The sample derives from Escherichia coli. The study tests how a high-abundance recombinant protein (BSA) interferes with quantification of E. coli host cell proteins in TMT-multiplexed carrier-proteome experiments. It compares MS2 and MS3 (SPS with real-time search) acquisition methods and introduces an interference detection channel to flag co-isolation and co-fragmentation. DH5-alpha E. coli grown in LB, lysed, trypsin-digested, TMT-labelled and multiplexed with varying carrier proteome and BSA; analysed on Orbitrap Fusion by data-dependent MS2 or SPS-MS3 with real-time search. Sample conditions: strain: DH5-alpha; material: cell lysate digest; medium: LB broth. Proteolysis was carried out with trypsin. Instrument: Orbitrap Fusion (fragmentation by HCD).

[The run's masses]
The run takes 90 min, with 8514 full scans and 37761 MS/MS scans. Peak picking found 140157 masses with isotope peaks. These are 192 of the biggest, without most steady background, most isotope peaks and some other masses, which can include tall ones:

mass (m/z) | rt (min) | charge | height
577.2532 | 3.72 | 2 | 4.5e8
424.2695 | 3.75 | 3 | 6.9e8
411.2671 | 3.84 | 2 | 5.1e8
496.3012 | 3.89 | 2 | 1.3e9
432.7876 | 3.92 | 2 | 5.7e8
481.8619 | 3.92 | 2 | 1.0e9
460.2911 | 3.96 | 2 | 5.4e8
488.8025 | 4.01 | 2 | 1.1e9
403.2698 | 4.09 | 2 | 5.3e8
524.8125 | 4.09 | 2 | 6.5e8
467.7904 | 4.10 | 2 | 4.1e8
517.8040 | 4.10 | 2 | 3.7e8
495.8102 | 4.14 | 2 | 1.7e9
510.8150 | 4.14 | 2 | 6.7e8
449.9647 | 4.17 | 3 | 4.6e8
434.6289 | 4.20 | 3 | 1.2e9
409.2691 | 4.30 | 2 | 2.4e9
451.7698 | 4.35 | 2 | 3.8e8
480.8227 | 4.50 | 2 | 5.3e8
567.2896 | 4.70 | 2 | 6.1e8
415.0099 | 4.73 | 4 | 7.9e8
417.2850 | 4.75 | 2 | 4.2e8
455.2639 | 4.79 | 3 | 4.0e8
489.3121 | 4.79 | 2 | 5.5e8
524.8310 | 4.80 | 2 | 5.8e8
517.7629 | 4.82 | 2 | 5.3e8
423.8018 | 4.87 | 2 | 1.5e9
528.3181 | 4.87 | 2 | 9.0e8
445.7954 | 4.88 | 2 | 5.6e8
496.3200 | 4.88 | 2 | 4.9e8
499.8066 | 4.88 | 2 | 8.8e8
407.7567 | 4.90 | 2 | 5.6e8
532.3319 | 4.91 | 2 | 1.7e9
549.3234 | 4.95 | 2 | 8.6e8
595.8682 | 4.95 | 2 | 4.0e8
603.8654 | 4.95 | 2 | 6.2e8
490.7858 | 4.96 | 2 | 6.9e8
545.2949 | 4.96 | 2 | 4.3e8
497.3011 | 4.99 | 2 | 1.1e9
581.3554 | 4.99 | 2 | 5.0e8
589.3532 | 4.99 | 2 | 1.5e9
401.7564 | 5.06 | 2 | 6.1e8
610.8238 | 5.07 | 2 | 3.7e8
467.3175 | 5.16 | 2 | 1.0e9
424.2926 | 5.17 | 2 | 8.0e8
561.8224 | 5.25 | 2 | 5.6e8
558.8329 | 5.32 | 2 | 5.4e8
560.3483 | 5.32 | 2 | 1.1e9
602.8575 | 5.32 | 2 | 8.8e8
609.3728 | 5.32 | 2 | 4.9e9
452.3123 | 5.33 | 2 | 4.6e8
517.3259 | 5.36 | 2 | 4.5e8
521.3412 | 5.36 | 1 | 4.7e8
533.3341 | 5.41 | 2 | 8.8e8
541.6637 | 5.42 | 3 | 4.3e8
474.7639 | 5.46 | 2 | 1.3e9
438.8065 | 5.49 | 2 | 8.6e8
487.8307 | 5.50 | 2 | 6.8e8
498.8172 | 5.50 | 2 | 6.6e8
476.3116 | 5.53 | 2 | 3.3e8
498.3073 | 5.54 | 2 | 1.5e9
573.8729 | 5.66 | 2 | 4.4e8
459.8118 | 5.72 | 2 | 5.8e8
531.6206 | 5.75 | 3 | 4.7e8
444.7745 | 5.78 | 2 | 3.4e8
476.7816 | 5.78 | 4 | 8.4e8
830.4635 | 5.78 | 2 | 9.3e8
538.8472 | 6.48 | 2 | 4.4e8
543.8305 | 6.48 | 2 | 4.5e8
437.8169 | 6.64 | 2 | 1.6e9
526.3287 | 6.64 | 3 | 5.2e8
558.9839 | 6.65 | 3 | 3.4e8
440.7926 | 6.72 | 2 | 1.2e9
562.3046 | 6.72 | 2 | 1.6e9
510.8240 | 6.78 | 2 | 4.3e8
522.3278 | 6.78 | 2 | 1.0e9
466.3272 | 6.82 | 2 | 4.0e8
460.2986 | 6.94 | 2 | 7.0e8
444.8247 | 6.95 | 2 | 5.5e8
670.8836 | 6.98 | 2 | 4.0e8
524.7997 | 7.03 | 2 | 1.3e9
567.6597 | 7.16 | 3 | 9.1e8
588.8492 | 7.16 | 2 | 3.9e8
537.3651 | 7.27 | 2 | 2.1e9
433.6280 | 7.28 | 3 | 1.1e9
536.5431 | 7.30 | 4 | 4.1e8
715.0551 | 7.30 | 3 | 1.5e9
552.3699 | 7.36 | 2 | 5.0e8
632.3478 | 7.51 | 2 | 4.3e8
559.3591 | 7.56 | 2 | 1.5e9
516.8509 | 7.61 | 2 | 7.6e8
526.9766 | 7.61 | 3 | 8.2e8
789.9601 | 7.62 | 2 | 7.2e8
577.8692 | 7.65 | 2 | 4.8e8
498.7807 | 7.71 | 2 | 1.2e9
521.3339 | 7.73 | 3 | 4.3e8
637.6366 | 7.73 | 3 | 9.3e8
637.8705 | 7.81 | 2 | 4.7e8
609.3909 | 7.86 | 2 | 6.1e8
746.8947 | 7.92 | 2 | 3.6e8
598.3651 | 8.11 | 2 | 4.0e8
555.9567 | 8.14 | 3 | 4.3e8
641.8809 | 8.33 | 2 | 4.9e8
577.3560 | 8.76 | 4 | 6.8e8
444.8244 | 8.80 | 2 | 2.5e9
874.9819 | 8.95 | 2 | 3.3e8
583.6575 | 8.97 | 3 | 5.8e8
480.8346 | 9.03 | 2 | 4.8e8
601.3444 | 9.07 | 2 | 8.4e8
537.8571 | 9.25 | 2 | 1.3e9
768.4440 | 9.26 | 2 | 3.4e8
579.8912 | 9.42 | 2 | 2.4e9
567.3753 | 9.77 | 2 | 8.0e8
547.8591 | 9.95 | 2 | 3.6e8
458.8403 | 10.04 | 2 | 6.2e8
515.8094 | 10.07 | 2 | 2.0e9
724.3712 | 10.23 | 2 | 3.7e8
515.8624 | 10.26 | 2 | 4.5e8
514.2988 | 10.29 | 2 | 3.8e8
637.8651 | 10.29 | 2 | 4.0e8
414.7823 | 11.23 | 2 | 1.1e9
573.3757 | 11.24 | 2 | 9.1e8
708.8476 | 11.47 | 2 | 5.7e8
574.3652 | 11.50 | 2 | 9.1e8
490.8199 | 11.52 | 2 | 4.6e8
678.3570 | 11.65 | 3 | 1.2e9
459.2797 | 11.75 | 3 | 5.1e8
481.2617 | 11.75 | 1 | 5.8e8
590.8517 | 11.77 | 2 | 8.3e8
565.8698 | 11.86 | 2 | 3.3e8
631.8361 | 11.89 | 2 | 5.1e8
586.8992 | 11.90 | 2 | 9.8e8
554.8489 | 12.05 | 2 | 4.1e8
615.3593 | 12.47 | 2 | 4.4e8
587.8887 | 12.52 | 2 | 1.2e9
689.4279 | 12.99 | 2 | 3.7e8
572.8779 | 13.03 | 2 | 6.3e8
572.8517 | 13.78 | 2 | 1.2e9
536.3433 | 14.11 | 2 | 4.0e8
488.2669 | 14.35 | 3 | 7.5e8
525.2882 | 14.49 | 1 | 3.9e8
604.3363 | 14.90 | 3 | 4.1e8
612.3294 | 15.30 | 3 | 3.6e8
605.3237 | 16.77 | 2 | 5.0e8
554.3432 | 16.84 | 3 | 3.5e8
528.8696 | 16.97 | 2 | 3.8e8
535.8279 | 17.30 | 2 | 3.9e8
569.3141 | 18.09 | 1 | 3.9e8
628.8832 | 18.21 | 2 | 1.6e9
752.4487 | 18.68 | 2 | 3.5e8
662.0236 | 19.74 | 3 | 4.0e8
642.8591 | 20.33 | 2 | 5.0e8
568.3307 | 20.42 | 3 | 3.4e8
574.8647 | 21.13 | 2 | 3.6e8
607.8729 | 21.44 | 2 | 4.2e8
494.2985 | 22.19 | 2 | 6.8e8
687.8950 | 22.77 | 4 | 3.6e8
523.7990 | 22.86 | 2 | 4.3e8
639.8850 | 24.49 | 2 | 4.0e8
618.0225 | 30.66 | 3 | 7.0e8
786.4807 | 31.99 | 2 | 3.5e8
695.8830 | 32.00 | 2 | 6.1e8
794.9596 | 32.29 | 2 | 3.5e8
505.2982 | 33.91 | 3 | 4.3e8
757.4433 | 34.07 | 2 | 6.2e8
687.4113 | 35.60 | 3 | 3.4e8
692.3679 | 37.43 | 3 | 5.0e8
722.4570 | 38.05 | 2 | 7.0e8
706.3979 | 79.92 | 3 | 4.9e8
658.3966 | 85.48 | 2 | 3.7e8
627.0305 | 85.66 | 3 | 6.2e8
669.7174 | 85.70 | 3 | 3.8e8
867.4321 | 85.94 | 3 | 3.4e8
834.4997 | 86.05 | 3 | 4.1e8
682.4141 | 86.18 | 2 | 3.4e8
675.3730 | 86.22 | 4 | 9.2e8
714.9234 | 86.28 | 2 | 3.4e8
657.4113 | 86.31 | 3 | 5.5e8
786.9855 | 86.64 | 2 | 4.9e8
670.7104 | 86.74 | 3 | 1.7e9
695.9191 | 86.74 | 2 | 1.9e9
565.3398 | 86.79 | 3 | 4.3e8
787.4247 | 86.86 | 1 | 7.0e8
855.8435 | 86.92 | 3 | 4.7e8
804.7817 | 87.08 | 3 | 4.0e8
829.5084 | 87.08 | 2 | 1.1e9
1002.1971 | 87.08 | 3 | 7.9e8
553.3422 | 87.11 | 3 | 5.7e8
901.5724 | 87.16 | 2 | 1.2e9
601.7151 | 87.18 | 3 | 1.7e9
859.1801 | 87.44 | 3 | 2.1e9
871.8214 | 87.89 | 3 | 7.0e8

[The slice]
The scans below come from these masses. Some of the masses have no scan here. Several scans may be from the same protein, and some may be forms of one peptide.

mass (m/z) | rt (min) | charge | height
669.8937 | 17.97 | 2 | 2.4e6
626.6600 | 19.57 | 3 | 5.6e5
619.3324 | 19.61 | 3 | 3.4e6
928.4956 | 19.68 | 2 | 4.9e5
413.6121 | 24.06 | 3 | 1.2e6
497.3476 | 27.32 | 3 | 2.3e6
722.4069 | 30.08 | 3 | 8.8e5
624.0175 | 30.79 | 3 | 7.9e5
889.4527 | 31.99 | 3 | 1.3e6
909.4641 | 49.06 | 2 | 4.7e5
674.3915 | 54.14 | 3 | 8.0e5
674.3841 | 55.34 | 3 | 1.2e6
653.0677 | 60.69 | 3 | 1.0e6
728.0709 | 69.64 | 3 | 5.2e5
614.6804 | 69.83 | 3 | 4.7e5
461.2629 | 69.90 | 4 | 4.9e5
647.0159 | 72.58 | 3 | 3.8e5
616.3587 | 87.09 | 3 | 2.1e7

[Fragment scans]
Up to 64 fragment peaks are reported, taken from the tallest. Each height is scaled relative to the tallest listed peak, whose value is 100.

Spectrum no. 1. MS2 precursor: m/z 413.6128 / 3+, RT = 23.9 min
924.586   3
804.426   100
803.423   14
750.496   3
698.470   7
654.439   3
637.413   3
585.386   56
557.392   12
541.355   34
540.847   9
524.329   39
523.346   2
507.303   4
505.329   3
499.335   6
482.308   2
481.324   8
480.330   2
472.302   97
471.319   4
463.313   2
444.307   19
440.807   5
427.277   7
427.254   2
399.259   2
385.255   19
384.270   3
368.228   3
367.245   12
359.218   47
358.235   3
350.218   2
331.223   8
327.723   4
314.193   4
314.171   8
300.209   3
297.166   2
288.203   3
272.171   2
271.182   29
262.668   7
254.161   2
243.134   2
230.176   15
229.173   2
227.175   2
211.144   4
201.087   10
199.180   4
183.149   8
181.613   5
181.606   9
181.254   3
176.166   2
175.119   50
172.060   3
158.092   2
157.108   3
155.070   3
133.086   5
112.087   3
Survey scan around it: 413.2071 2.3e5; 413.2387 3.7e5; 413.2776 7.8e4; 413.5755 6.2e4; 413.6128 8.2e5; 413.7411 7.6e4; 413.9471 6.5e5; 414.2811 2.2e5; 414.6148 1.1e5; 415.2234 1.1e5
Peak identities: {"y1 +R": 175.12, "y2 +R": 331.22, "y3 +I": 444.31, "y4 +P": 541.36, "y4 2+": 271.18, "y5 +I": 654.44, "y5 2+": 327.72, "y6 2+ +L": 384.27, "y7 2+ +L": 440.81, "b1 +(tmt)-E": 359.22, "b2 +L": 472.30, "b3 +L": 585.39, "b4 +I": 698.47, "y1-H2O": 157.11, "y1-NH3": 158.09, "y2-NH3": 314.19, "y3-NH3": 427.28, "y4-H2O": 523.35, "y4-NH3": 524.33, "y4-NH3 2+": 262.67, "y5-NH3": 637.41, "y6-NH3": 750.50, "a3": 557.39, "int. IP-CO": 183.15, "int. LL-CO": 199.18, "int. IP": 211.14, "int. LL": 227.18, "int. PIR": 367.25, "int. IPIR": 480.33, "R-NH3 immonium": 112.09}
Proposed sequence: (tmt)-ELLIPIRR - 99%
Protein: Right origin-binding protein (rob, P0ACI1)

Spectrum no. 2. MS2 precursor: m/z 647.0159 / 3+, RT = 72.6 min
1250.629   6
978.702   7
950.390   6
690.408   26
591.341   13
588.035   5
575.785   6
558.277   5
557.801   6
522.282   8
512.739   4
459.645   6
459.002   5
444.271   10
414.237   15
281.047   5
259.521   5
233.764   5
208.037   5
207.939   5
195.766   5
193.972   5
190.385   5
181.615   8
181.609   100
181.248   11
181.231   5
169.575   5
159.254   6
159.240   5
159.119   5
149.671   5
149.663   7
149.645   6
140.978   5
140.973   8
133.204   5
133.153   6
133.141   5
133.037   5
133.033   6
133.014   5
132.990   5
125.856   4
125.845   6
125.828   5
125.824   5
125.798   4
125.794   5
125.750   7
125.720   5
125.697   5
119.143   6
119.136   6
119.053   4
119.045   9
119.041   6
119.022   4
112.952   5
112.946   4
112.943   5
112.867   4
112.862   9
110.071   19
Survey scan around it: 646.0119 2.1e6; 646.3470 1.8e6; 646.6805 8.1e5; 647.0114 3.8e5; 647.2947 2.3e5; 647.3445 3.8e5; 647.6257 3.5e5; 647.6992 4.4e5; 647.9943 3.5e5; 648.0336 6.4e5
Peak identities: none
Proposed sequence: unknown

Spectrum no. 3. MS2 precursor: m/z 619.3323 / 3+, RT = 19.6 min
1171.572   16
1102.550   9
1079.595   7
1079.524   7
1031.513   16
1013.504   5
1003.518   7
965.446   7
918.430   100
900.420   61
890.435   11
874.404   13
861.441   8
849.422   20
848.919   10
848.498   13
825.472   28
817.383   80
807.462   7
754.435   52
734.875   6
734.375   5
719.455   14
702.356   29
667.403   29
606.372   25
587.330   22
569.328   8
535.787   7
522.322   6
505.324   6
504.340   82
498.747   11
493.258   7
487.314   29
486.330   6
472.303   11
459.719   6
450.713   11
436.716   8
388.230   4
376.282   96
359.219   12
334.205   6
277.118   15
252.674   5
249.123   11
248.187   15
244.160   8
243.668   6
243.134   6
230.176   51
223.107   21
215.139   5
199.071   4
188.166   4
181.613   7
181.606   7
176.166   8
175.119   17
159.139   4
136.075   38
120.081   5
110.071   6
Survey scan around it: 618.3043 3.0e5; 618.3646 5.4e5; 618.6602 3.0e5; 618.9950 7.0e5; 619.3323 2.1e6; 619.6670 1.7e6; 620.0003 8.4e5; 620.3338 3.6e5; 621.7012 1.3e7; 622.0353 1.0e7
Peak identities: {"y1 +K(tmt)": 376.28, "y2 +Q": 504.34, "y2 2+": 252.67, "y3 +Y": 667.40, "y3 2+": 334.21, "y4 +S": 754.44, "y5 +A": 825.47, "b1 +(tmt)-E": 359.22, "b2 +L": 472.30, "b3 +D": 587.33, "b4 +D": 702.36, "b5 +D": 817.38, "b6 +T": 918.43, "b7 +L": 1031.51, "b8 +A": 1102.55, "y2-H2O": 486.33, "y2-NH3": 487.31, "y2-NH3 2+": 244.16, "y5-H2O": 807.46, "b3-H2O": 569.33, "b6-H2O": 900.42, "b7-H2O": 1013.50, "b9-H2O": 1171.57, "a6": 890.44, "a7": 1003.52, "int. TL": 215.14, "Y immonium": 136.08}
Proposed sequence: (tmt)-ELDDDTLASYQK(tmt) - 99%
Protein: Glutamate synthase [NADPH] large chain (gltB, P09831)

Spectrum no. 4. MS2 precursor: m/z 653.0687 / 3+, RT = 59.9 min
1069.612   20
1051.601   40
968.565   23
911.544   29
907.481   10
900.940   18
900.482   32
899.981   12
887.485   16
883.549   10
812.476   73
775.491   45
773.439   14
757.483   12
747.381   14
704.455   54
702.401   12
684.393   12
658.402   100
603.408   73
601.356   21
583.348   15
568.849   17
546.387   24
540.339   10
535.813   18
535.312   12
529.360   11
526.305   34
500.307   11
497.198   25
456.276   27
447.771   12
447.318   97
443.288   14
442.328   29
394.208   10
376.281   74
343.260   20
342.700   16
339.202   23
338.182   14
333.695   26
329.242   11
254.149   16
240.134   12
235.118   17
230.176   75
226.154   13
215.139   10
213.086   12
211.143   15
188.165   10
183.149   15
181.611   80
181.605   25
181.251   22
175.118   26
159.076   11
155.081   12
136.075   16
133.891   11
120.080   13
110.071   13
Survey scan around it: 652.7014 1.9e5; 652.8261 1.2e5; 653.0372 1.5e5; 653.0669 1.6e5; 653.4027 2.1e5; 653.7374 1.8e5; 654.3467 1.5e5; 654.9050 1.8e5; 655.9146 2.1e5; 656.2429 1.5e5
Peak identities: {"y1 +K(tmt)": 376.28, "y2 +A": 447.32, "y3 +V": 546.39, "y4 +G": 603.41, "y5 +T": 704.46, "y6 +A": 775.49, "b1 +(tmt)-L": 343.26, "b2 +V": 442.33, "b3 +S": 529.36, "b4 +E": 658.40, "b6 +PG": 812.48, "b7 +V": 911.54, "b8 +G": 968.57, "b9 +T": 1069.61, "y6-H2O": 757.48, "b9-H2O": 1051.60, "a7": 883.55, "int. PG": 155.08, "int. GT": 159.08, "int. TI": 215.14}
Proposed sequence: (tmt)-LVSEPGVGTIATGVAK(tmt) - 99%
Protein: Glutamate synthase [NADPH] large chain (gltB, P09831)

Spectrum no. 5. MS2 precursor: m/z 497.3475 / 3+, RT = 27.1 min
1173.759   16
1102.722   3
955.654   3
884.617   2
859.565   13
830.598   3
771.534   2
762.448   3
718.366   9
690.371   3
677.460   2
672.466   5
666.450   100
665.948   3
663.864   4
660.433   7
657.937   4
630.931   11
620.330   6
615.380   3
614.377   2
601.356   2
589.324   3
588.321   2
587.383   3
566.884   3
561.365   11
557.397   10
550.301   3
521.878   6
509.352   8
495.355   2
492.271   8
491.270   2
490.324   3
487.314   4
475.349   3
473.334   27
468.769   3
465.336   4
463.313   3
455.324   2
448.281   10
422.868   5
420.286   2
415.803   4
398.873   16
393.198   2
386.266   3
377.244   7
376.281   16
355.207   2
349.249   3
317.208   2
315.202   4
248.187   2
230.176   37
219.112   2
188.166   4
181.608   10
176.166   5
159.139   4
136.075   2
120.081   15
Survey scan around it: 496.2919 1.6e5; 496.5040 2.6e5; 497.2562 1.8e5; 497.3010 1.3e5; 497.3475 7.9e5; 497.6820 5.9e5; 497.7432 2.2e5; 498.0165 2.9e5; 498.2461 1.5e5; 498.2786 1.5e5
Peak identities: {"y1 +K(tmt)": 376.28, "y2 +P": 473.33, "y3 +K(tmt)": 830.60, "y3 2+": 415.80, "y4 2+ +V": 465.34, "y5 2+ +L": 521.88, "y6 2+ +A": 557.40, "b1 +(tmt)-F": 377.24, "b2 +A": 448.28, "b3 +L": 561.37, "b4 +V": 660.43, "b5 2+ +K(tmt)": 509.35, "y2-H2O": 455.32, "a1": 349.25, "a2": 420.29, "F immonium": 120.08}
Proposed sequence: (tmt)-FALVK(tmt)PK(tmt) - 99%
Protein: Glutamate synthase [NADPH] large chain (gltB, P09831)

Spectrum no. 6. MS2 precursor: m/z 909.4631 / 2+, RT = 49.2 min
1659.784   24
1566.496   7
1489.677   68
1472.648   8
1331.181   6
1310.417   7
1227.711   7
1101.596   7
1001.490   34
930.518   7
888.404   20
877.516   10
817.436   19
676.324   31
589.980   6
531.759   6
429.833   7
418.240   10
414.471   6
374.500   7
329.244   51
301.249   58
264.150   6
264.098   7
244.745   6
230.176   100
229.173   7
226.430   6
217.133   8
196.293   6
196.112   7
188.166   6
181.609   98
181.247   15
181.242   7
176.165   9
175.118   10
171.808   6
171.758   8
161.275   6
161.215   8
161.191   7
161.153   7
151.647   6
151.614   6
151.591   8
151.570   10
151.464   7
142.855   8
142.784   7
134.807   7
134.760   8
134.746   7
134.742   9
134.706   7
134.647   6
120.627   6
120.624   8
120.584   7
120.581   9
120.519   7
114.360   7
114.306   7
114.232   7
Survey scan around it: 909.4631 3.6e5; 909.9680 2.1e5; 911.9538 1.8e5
Peak identities: {"y1 +R": 175.12, "y4 +VGS": 418.24, "y6 +EE": 676.32, "y8 +PD": 888.40, "y9 +L": 1001.49, "y13": 1489.68, "b5": 817.44, "b6 +L": 930.52, "y13-NH3": 1472.65}
Proposed sequence: (tmt)-VPFEDLPDEEVGSR - 85%
Protein: Glutamate synthase [NADPH] large chain (gltB, P09831)

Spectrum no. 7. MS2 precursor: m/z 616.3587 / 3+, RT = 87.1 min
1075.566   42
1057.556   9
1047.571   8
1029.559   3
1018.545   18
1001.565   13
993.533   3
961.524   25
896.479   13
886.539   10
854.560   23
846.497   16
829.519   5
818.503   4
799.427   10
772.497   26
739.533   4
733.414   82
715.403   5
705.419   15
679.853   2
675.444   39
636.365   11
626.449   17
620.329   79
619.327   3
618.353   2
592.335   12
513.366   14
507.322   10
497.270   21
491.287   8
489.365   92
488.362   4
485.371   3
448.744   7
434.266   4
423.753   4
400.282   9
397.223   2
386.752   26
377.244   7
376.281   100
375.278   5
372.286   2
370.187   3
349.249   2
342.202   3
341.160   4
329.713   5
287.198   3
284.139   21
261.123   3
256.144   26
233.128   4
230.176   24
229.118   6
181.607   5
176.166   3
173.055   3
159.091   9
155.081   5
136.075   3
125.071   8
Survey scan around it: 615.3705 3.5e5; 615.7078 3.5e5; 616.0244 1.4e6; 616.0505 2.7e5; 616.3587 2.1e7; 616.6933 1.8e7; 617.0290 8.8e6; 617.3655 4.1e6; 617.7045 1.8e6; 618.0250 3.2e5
Peak identities: {"y1 +K(tmt)": 376.28, "y2 +M": 507.32, "y3 +E": 636.37, "y4 +Y": 799.43, "y5 +P": 896.48, "y5 2+": 448.74, "y6 +P": 993.53, "y6 2+": 497.27, "b1 +(tmt)-G": 287.20, "b2 +L": 400.28, "b3 +I": 513.37, "b4 +L": 626.45, "b5 +I": 739.53, "b6 +D": 854.56, "y3-H2O": 618.35, "y10-H2O 2+": 715.40, "a2": 372.29, "a3": 485.37, "int. LID": 342.20, "Y immonium": 136.08}
Proposed sequence: (tmt)-GLILIDPPYEMK(tmt) - 90%
Protein: Ribosomal RNA large subunit methyltransferase J (rlmJ, P37634)

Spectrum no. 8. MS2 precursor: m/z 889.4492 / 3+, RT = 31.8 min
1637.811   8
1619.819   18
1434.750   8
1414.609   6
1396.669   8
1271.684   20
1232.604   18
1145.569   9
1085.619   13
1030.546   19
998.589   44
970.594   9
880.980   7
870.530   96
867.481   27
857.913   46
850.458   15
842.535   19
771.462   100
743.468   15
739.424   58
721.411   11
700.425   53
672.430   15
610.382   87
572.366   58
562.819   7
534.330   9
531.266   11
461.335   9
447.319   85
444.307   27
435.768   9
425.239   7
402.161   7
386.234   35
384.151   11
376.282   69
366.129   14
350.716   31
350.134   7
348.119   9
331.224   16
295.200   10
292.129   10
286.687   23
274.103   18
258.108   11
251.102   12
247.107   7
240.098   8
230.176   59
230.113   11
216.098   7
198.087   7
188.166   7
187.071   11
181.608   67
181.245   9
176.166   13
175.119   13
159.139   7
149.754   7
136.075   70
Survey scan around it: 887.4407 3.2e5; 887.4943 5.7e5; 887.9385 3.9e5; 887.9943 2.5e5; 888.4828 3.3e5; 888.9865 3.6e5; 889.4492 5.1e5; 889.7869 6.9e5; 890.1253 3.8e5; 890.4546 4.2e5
Peak identities: {"y1 +K(tmt)": 376.28, "y2 +A": 447.32, "y3 +Y": 610.38, "y4 +E": 739.42, "y5 +Q": 867.48, "y6 +Y": 1030.55, "y7 +D": 1145.57, "y8 +S": 1232.60, "b1 +(tmt)-T": 331.22, "b2 +L": 444.31, "b3 +Q": 572.37, "b4 +Q": 700.43, "b5 +A": 771.46, "b6 +V": 870.53, "b7 +Q": 998.59, "b8 +S": 1085.62, "b10 +GE": 1271.68, "b11 +Y": 1434.75, "y4-H2O": 721.41, "y5-NH3": 850.46, "y5-H2O 2+": 425.24, "a4": 672.43, "a5": 743.47, "a6": 842.54, "a7": 970.59, "int. GE": 187.07, "int. QS-H2O": 198.09, "int. QS": 216.10, "int. QE-CO": 230.11, "int. QE-H2O": 240.10, "int. YS": 251.10, "int. QE": 258.11, "int. SGE": 274.10, "int. YQ": 292.13, "int. GEY": 350.13, "int. QSGE": 402.16, "Y immonium": 136.08}
Proposed sequence: (tmt)-TLQQAVQSGEYSDYQEYAK(tmt) - 99%
Protein: Glutamate synthase [NADPH] large chain (gltB, P09831)

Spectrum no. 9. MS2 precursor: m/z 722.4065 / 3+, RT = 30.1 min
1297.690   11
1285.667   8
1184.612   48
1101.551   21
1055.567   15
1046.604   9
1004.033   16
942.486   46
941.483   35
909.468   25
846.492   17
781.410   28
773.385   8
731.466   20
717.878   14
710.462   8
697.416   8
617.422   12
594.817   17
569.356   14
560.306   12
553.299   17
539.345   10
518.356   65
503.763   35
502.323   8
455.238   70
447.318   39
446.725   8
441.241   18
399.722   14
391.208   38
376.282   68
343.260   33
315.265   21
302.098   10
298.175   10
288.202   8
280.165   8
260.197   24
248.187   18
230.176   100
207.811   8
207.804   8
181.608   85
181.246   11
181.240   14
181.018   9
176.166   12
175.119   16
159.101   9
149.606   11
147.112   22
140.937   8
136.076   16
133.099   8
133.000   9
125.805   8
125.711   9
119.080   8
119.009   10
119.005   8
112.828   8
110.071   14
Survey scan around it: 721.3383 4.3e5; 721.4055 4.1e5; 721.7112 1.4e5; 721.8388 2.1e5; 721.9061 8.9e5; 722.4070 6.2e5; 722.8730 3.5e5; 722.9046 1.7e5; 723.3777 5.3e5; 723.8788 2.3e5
Peak identities: {"y1 +K(tmt)": 376.28, "y2 +A": 447.32, "y3 +A": 518.36, "y4 +V": 617.42, "y5 +N": 731.47, "y6 +D": 846.49, "y8 +SL": 1046.60, "b3 +(tmt)-EGH": 553.30, "b5 +LD": 781.41, "b5 2+": 391.21, "b6 +Q": 909.47, "b6 2+": 455.24, "b7 2+ +P": 503.76, "b8 2+ +L": 560.31, "b11 2+ +SLD": 717.88, "b6-NH3 2+": 446.73, "b9-H2O 2+": 594.82, "int. PLS-H2O": 280.17, "int. PLS": 298.18, "H immonium": 110.07}
Proposed sequence: (tmt)-EGHLDQPLSLDNVAAK(tmt) - 99%
Protein: Right origin-binding protein (rob, P0ACI1)

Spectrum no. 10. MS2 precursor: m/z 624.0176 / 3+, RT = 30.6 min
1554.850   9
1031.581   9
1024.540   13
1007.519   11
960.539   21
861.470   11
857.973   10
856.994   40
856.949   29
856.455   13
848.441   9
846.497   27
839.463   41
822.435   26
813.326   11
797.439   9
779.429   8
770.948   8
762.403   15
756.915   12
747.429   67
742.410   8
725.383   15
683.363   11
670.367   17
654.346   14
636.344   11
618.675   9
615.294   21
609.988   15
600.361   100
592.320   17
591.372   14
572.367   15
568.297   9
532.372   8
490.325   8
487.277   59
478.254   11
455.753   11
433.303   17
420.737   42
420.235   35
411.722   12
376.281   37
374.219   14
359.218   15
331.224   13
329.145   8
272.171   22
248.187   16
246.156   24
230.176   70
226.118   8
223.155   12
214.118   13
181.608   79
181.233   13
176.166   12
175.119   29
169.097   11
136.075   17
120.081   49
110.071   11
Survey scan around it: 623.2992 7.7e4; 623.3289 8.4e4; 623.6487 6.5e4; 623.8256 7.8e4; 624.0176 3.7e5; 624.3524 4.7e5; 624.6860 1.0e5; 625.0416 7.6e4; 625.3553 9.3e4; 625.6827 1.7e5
Peak identities: {"y1 +R": 175.12, "y2 +P": 272.17, "y6": 742.41, "y7 +P": 839.46, "y7 2+": 420.24, "y8 2+ +A": 455.75, "y9 +N": 1024.54, "b1 +(tmt)-E": 359.22, "b2 +Q": 487.28, "b3 +I": 600.36, "b4 +F": 747.43, "b5 +V": 846.50, "b6 +N": 960.54, "b7 +A": 1031.58, "y5-NH3": 654.35, "y6-NH3": 725.38, "y7-NH3": 822.44, "y7-NH3 2+": 411.72, "y9-NH3": 1007.52, "a1": 331.22, "a3": 572.37, "int. AP": 169.10, "int. VN": 214.12, "int. PAG": 226.12, "int. PAGWR": 568.30, "F immonium": 120.08}
Proposed sequence: (tmt)-EQIFVNAPAGWRPR - 99%
Protein: Glutamate synthase [NADPH] large chain (gltB, P09831)

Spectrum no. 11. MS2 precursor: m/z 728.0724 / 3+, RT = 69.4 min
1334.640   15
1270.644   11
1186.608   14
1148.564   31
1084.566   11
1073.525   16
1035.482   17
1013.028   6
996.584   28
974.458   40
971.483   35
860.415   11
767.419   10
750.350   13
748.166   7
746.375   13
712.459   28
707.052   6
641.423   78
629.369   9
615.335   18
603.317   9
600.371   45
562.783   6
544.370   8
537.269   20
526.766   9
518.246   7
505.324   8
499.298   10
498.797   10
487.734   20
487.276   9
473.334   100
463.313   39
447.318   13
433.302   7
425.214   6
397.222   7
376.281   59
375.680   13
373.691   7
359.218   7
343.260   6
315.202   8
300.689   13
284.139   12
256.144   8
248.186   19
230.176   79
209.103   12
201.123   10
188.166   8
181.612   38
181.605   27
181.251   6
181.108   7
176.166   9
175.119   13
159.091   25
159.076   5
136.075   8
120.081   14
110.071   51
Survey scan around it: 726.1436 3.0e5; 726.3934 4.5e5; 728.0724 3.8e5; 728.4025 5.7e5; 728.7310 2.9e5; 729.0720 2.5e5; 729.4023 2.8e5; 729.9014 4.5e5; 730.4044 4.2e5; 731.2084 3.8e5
Peak identities: {"y1 +K(tmt)": 376.28, "y2 +S": 463.31, "y3 +H": 600.37, "y3 2+": 300.69, "y6 +PWL": 996.58, "y6 2+": 498.80, "b1 +(tmt)-E": 359.22, "b2 +Q": 487.28, "b3 +Q": 615.34, "b4 +M": 746.38, "b5 +N": 860.42, "b6 +N": 974.46, "b7 +V": 1073.53, "b8 +L": 1186.61, "H immonium": 110.07, "W immonium": 159.09, "y6 2+ isotope": 499.30}
Proposed sequence: (tmt)-EQQMNNVLPWLHSK(tmt) - 99%
Protein: Ribosomal RNA large subunit methyltransferase J (rlmJ, P37634)

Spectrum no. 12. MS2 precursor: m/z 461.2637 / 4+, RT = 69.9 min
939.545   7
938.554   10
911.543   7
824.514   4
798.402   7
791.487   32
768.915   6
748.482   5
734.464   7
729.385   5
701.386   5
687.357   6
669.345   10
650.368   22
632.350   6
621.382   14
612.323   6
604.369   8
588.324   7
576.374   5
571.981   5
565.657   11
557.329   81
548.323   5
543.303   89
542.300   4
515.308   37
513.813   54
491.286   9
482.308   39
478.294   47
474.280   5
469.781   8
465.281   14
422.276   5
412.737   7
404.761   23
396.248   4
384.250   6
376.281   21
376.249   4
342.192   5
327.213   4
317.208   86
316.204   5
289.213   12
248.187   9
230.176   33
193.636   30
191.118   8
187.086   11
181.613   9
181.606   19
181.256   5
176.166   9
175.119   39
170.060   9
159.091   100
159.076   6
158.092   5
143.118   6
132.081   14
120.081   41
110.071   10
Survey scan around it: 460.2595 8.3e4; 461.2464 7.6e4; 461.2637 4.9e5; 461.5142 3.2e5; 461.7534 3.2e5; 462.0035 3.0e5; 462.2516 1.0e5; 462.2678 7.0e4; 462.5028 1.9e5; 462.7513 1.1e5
Peak identities: {"y1 +R": 175.12, "y4 +PPL": 482.31, "y6 2+ +IR": 376.25, "y7 2+ +G": 404.76, "y8 2+ +F": 478.29, "y9 2+ +A": 513.81, "y10 2+ +S": 557.33, "y11 2+ +W": 650.37, "y1-NH3": 158.09, "y4-NH3": 465.28, "y5-NH3": 621.38, "y6-NH3": 734.46, "y7-NH3": 791.49, "y8-NH3": 938.55, "y8-NH3 2+": 469.78, "y10-H2O 2+": 548.32, "b2-H2O": 396.25, "b5-H2O": 798.40, "b12-H2O 2+": 768.92, "int. SA": 159.08, "int. GIR": 327.21, "int. FGIR": 474.28, "F immonium": 120.08, "W immonium": 159.09}
Proposed sequence: (tmt)-SPEWSAFGIRPPLR - 99%
Protein: Right origin-binding protein (rob, P0ACI1)

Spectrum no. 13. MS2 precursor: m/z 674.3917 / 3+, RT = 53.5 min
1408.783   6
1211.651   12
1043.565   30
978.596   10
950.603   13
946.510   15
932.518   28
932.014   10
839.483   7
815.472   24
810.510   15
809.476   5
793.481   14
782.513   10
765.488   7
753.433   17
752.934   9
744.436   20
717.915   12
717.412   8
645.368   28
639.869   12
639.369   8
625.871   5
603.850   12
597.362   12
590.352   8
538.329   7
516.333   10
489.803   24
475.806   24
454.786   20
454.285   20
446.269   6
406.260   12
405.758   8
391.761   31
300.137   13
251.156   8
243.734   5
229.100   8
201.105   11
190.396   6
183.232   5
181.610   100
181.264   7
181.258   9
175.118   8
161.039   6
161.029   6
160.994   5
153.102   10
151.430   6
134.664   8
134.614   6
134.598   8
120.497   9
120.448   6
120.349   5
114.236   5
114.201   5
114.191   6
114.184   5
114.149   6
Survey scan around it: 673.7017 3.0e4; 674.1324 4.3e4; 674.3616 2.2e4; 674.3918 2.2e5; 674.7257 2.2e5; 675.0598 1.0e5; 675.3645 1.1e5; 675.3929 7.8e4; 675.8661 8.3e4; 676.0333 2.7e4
Peak identities: {"y1 +R": 175.12, "y6": 645.37, "y7 +V": 744.44, "y8 +A": 815.47, "y9 +M": 946.51, "y10 +P": 1043.57, "y12 +PA": 1211.65, "b2 2+ +(tmt)-DR": 251.16, "b5 +LPV": 810.51, "b5 2+": 405.76, "b6 2+ +P": 454.29, "b7 +A": 978.60, "b7 2+": 489.80, "b8 2+ +P": 538.33, "b9 2+ +M": 603.85, "b10 2+ +A": 639.37, "b12 2+ +VG": 717.41, "b13 2+ +A": 752.93, "b14 2+ +I": 809.48, "b3-NH3": 597.36, "b5-NH3": 793.48, "a5": 782.51, "a7": 950.60, "int. APM": 300.14, "b6 2+ isotope": 454.79, "b10 2+ isotope": 639.87, "b12 2+ isotope": 717.92, "b13 2+ isotope": 753.43}
Proposed sequence: (tmt)-DRLPVPAPMAVGAIQTR - 99%
Protein: Glutamate synthase [NADPH] large chain (gltB, P09831)

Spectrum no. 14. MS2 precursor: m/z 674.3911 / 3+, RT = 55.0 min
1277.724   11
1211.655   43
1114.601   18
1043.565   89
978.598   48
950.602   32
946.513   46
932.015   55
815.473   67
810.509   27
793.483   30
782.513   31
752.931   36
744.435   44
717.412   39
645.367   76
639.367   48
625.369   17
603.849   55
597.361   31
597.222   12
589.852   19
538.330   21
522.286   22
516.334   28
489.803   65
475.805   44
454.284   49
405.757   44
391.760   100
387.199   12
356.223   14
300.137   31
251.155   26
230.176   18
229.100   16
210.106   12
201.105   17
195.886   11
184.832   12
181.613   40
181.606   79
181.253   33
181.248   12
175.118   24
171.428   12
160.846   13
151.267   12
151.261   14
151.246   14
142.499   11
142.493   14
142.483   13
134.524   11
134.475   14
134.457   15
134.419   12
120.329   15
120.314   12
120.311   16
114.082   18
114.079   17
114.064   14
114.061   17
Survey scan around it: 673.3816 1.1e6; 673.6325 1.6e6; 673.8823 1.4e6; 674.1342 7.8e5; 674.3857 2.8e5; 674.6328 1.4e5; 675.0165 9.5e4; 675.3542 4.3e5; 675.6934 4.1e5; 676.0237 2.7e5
The same precursor as scan 13, but 2 min later. Shared peaks include that scan's b13 2+, y1, y6, y7, y8, y9, y10 and y12.
Peak identities: {"y1 +R": 175.12, "y6": 645.37, "y7 +V": 744.44, "y8 +A": 815.47, "y9 +M": 946.51, "y10 +P": 1043.57, "y10 2+": 522.29, "y11 +A": 1114.60, "y12 +P": 1211.66, "b2 2+ +(tmt)-DR": 251.16, "b4 2+ +LP": 356.22, "b5 +V": 810.51, "b5 2+": 405.76, "b6 2+ +P": 454.28, "b7 +A": 978.60, "b7 2+": 489.80, "b8 2+ +P": 538.33, "b9 2+ +M": 603.85, "b10 +A": 1277.72, "b10 2+": 639.37, "b12 2+ +VG": 717.41, "b13 2+ +A": 752.93, "y3-NH3": 387.20, "b3-NH3": 597.36, "b5-NH3": 793.48, "a5": 782.51, "a7": 950.60, "int. PM-CO": 201.11, "int. PM": 229.10, "int. APM": 300.14}
Proposed sequence: (tmt)-DRLPVPAPMAVGAIQTR - 99%
Protein: Glutamate synthase [NADPH] large chain (gltB, P09831)

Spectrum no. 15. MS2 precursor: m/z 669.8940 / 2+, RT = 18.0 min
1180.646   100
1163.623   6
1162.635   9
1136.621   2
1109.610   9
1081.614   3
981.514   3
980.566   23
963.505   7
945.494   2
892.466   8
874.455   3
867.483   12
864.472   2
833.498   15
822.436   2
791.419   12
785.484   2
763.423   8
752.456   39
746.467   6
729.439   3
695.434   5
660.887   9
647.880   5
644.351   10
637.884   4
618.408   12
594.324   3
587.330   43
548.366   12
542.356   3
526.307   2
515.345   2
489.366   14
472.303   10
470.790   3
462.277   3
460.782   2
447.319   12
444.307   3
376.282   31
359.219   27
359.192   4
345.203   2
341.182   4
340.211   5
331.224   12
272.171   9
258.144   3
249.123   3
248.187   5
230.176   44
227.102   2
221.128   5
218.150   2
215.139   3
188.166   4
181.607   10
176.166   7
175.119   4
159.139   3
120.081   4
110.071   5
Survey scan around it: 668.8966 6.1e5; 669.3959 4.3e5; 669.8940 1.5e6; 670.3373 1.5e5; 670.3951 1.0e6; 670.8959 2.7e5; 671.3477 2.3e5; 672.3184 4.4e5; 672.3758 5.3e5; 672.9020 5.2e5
Peak identities: {"y1 +K(tmt)": 376.28, "y2 +A": 447.32, "y3 +T": 548.37, "y4 +F": 695.43, "y5 +G": 752.46, "y6 +D": 867.48, "y7 +L": 980.57, "b1 +(tmt)-E": 359.22, "b2 +L": 472.30, "b3 +D": 587.33, "b4 +G": 644.35, "b5 +F": 791.42, "b6 +T": 892.47, "b7 +A": 963.51, "b6-H2O": 874.46, "b7-H2O": 945.49, "a1": 331.22, "a2": 444.31, "a5": 763.42, "a6": 864.47, "prec-H2O 2+": 660.89, "F immonium": 120.08}
Proposed sequence: (tmt)-ELDGFTAK(tmt) - 99%
Protein: Glutamate synthase [NADPH] large chain (gltB, P09831)

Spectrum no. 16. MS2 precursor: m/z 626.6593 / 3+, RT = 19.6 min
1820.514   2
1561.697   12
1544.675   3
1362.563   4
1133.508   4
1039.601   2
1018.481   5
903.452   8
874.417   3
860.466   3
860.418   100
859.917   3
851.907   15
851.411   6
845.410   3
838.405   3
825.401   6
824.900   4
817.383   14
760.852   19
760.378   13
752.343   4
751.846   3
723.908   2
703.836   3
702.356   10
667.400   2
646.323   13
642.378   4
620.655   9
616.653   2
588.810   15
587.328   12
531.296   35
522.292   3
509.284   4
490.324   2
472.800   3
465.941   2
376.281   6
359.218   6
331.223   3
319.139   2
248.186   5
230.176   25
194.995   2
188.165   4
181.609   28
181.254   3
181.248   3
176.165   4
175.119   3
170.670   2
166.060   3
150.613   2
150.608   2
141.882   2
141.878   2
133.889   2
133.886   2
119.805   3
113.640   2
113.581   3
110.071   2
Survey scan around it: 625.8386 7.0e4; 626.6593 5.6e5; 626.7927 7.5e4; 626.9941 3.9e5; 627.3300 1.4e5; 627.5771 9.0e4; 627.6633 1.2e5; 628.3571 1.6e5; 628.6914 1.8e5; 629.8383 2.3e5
Compared with scan 3, this peptide measures about 21.98 Da heavier. Recurring here: scan 3's b1, b3, b4, y1 and y3.
Peak identities: {"y1 +K(tmt)": 376.28, "y3 +YQ": 667.40, "y7": 1039.60, "y8 2+ +D(na)": 588.81, "y9 2+ +D": 646.32, "y10 2+ +D": 703.84, "y11 2+ +L": 760.38, "b1 +(tmt)-E": 359.22, "b3 +LD": 587.33, "b4 +D": 702.36, "a1": 331.22, "prec-H2O 3+": 620.66}
Proposed sequence: (tmt)-ELDDDTLASYQK(tmt) and a sodium ion in place of a proton (+21.982 Da), position not fixed by the fragments - 90%
Protein: Glutamate synthase [NADPH] large chain (gltB, P09831)

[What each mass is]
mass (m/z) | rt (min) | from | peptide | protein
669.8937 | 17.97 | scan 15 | (tmt)-ELDGFTAK(tmt) | gltB
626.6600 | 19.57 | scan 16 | (tmt)-ELDDDTLASYQK(tmt), carrying a sodium ion in place of a proton (+21.982 Da) at an undetermined site | gltB
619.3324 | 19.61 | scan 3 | (tmt)-ELDDDTLASYQK(tmt) | gltB
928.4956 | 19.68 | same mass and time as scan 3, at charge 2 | (tmt)-ELDDDTLASYQK(tmt) | gltB
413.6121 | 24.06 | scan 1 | (tmt)-ELLIPIRR | rob
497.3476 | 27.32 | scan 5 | (tmt)-FALVK(tmt)PK(tmt) | gltB
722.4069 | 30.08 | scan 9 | (tmt)-EGHLDQPLSLDNVAAK(tmt) | rob
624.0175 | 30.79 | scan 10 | (tmt)-EQIFVNAPAGWRPR | gltB
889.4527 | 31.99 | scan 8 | (tmt)-TLQQAVQSGEYSDYQEYAK(tmt) | gltB
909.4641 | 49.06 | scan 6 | (tmt)-VPFEDLPDEEVGSR | gltB
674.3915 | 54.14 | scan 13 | (tmt)-DRLPVPAPMAVGAIQTR | gltB
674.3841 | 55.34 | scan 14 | (tmt)-DRLPVPAPMAVGAIQTR | gltB
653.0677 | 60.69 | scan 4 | (tmt)-LVSEPGVGTIATGVAK(tmt) | gltB
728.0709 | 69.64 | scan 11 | (tmt)-EQQMNNVLPWLHSK(tmt) | rlmJ
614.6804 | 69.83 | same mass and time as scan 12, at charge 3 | (tmt)-SPEWSAFGIRPPLR | rob
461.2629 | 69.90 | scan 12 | (tmt)-SPEWSAFGIRPPLR | rob
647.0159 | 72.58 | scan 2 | unknown | -
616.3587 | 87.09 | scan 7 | (tmt)-GLILIDPPYEMK(tmt) | rlmJ

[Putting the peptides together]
- Scans 1, 9 and 12: 3 peptides of Right origin-binding protein (rob, P0ACI1). These scans cover residues 15-30, 106-119 and 282-289 of its 289 residues.
- Scans 3, 4, 5, 6, 8, 10, 13, 14, 15 and 16: 8 peptides of Glutamate synthase [NADPH] large chain (gltB, P09831). These scans cover residues 138-151, 434-459, 621-637, 802-820, 1000-1015, 1171-1178 and 1457-1463 of its 1486 residues.
- Scans 7 and 11: 2 peptides of Ribosomal RNA large subunit methyltransferase J (rlmJ, P37634). These scans cover residues 159-170 and 250-263 of its 280 residues.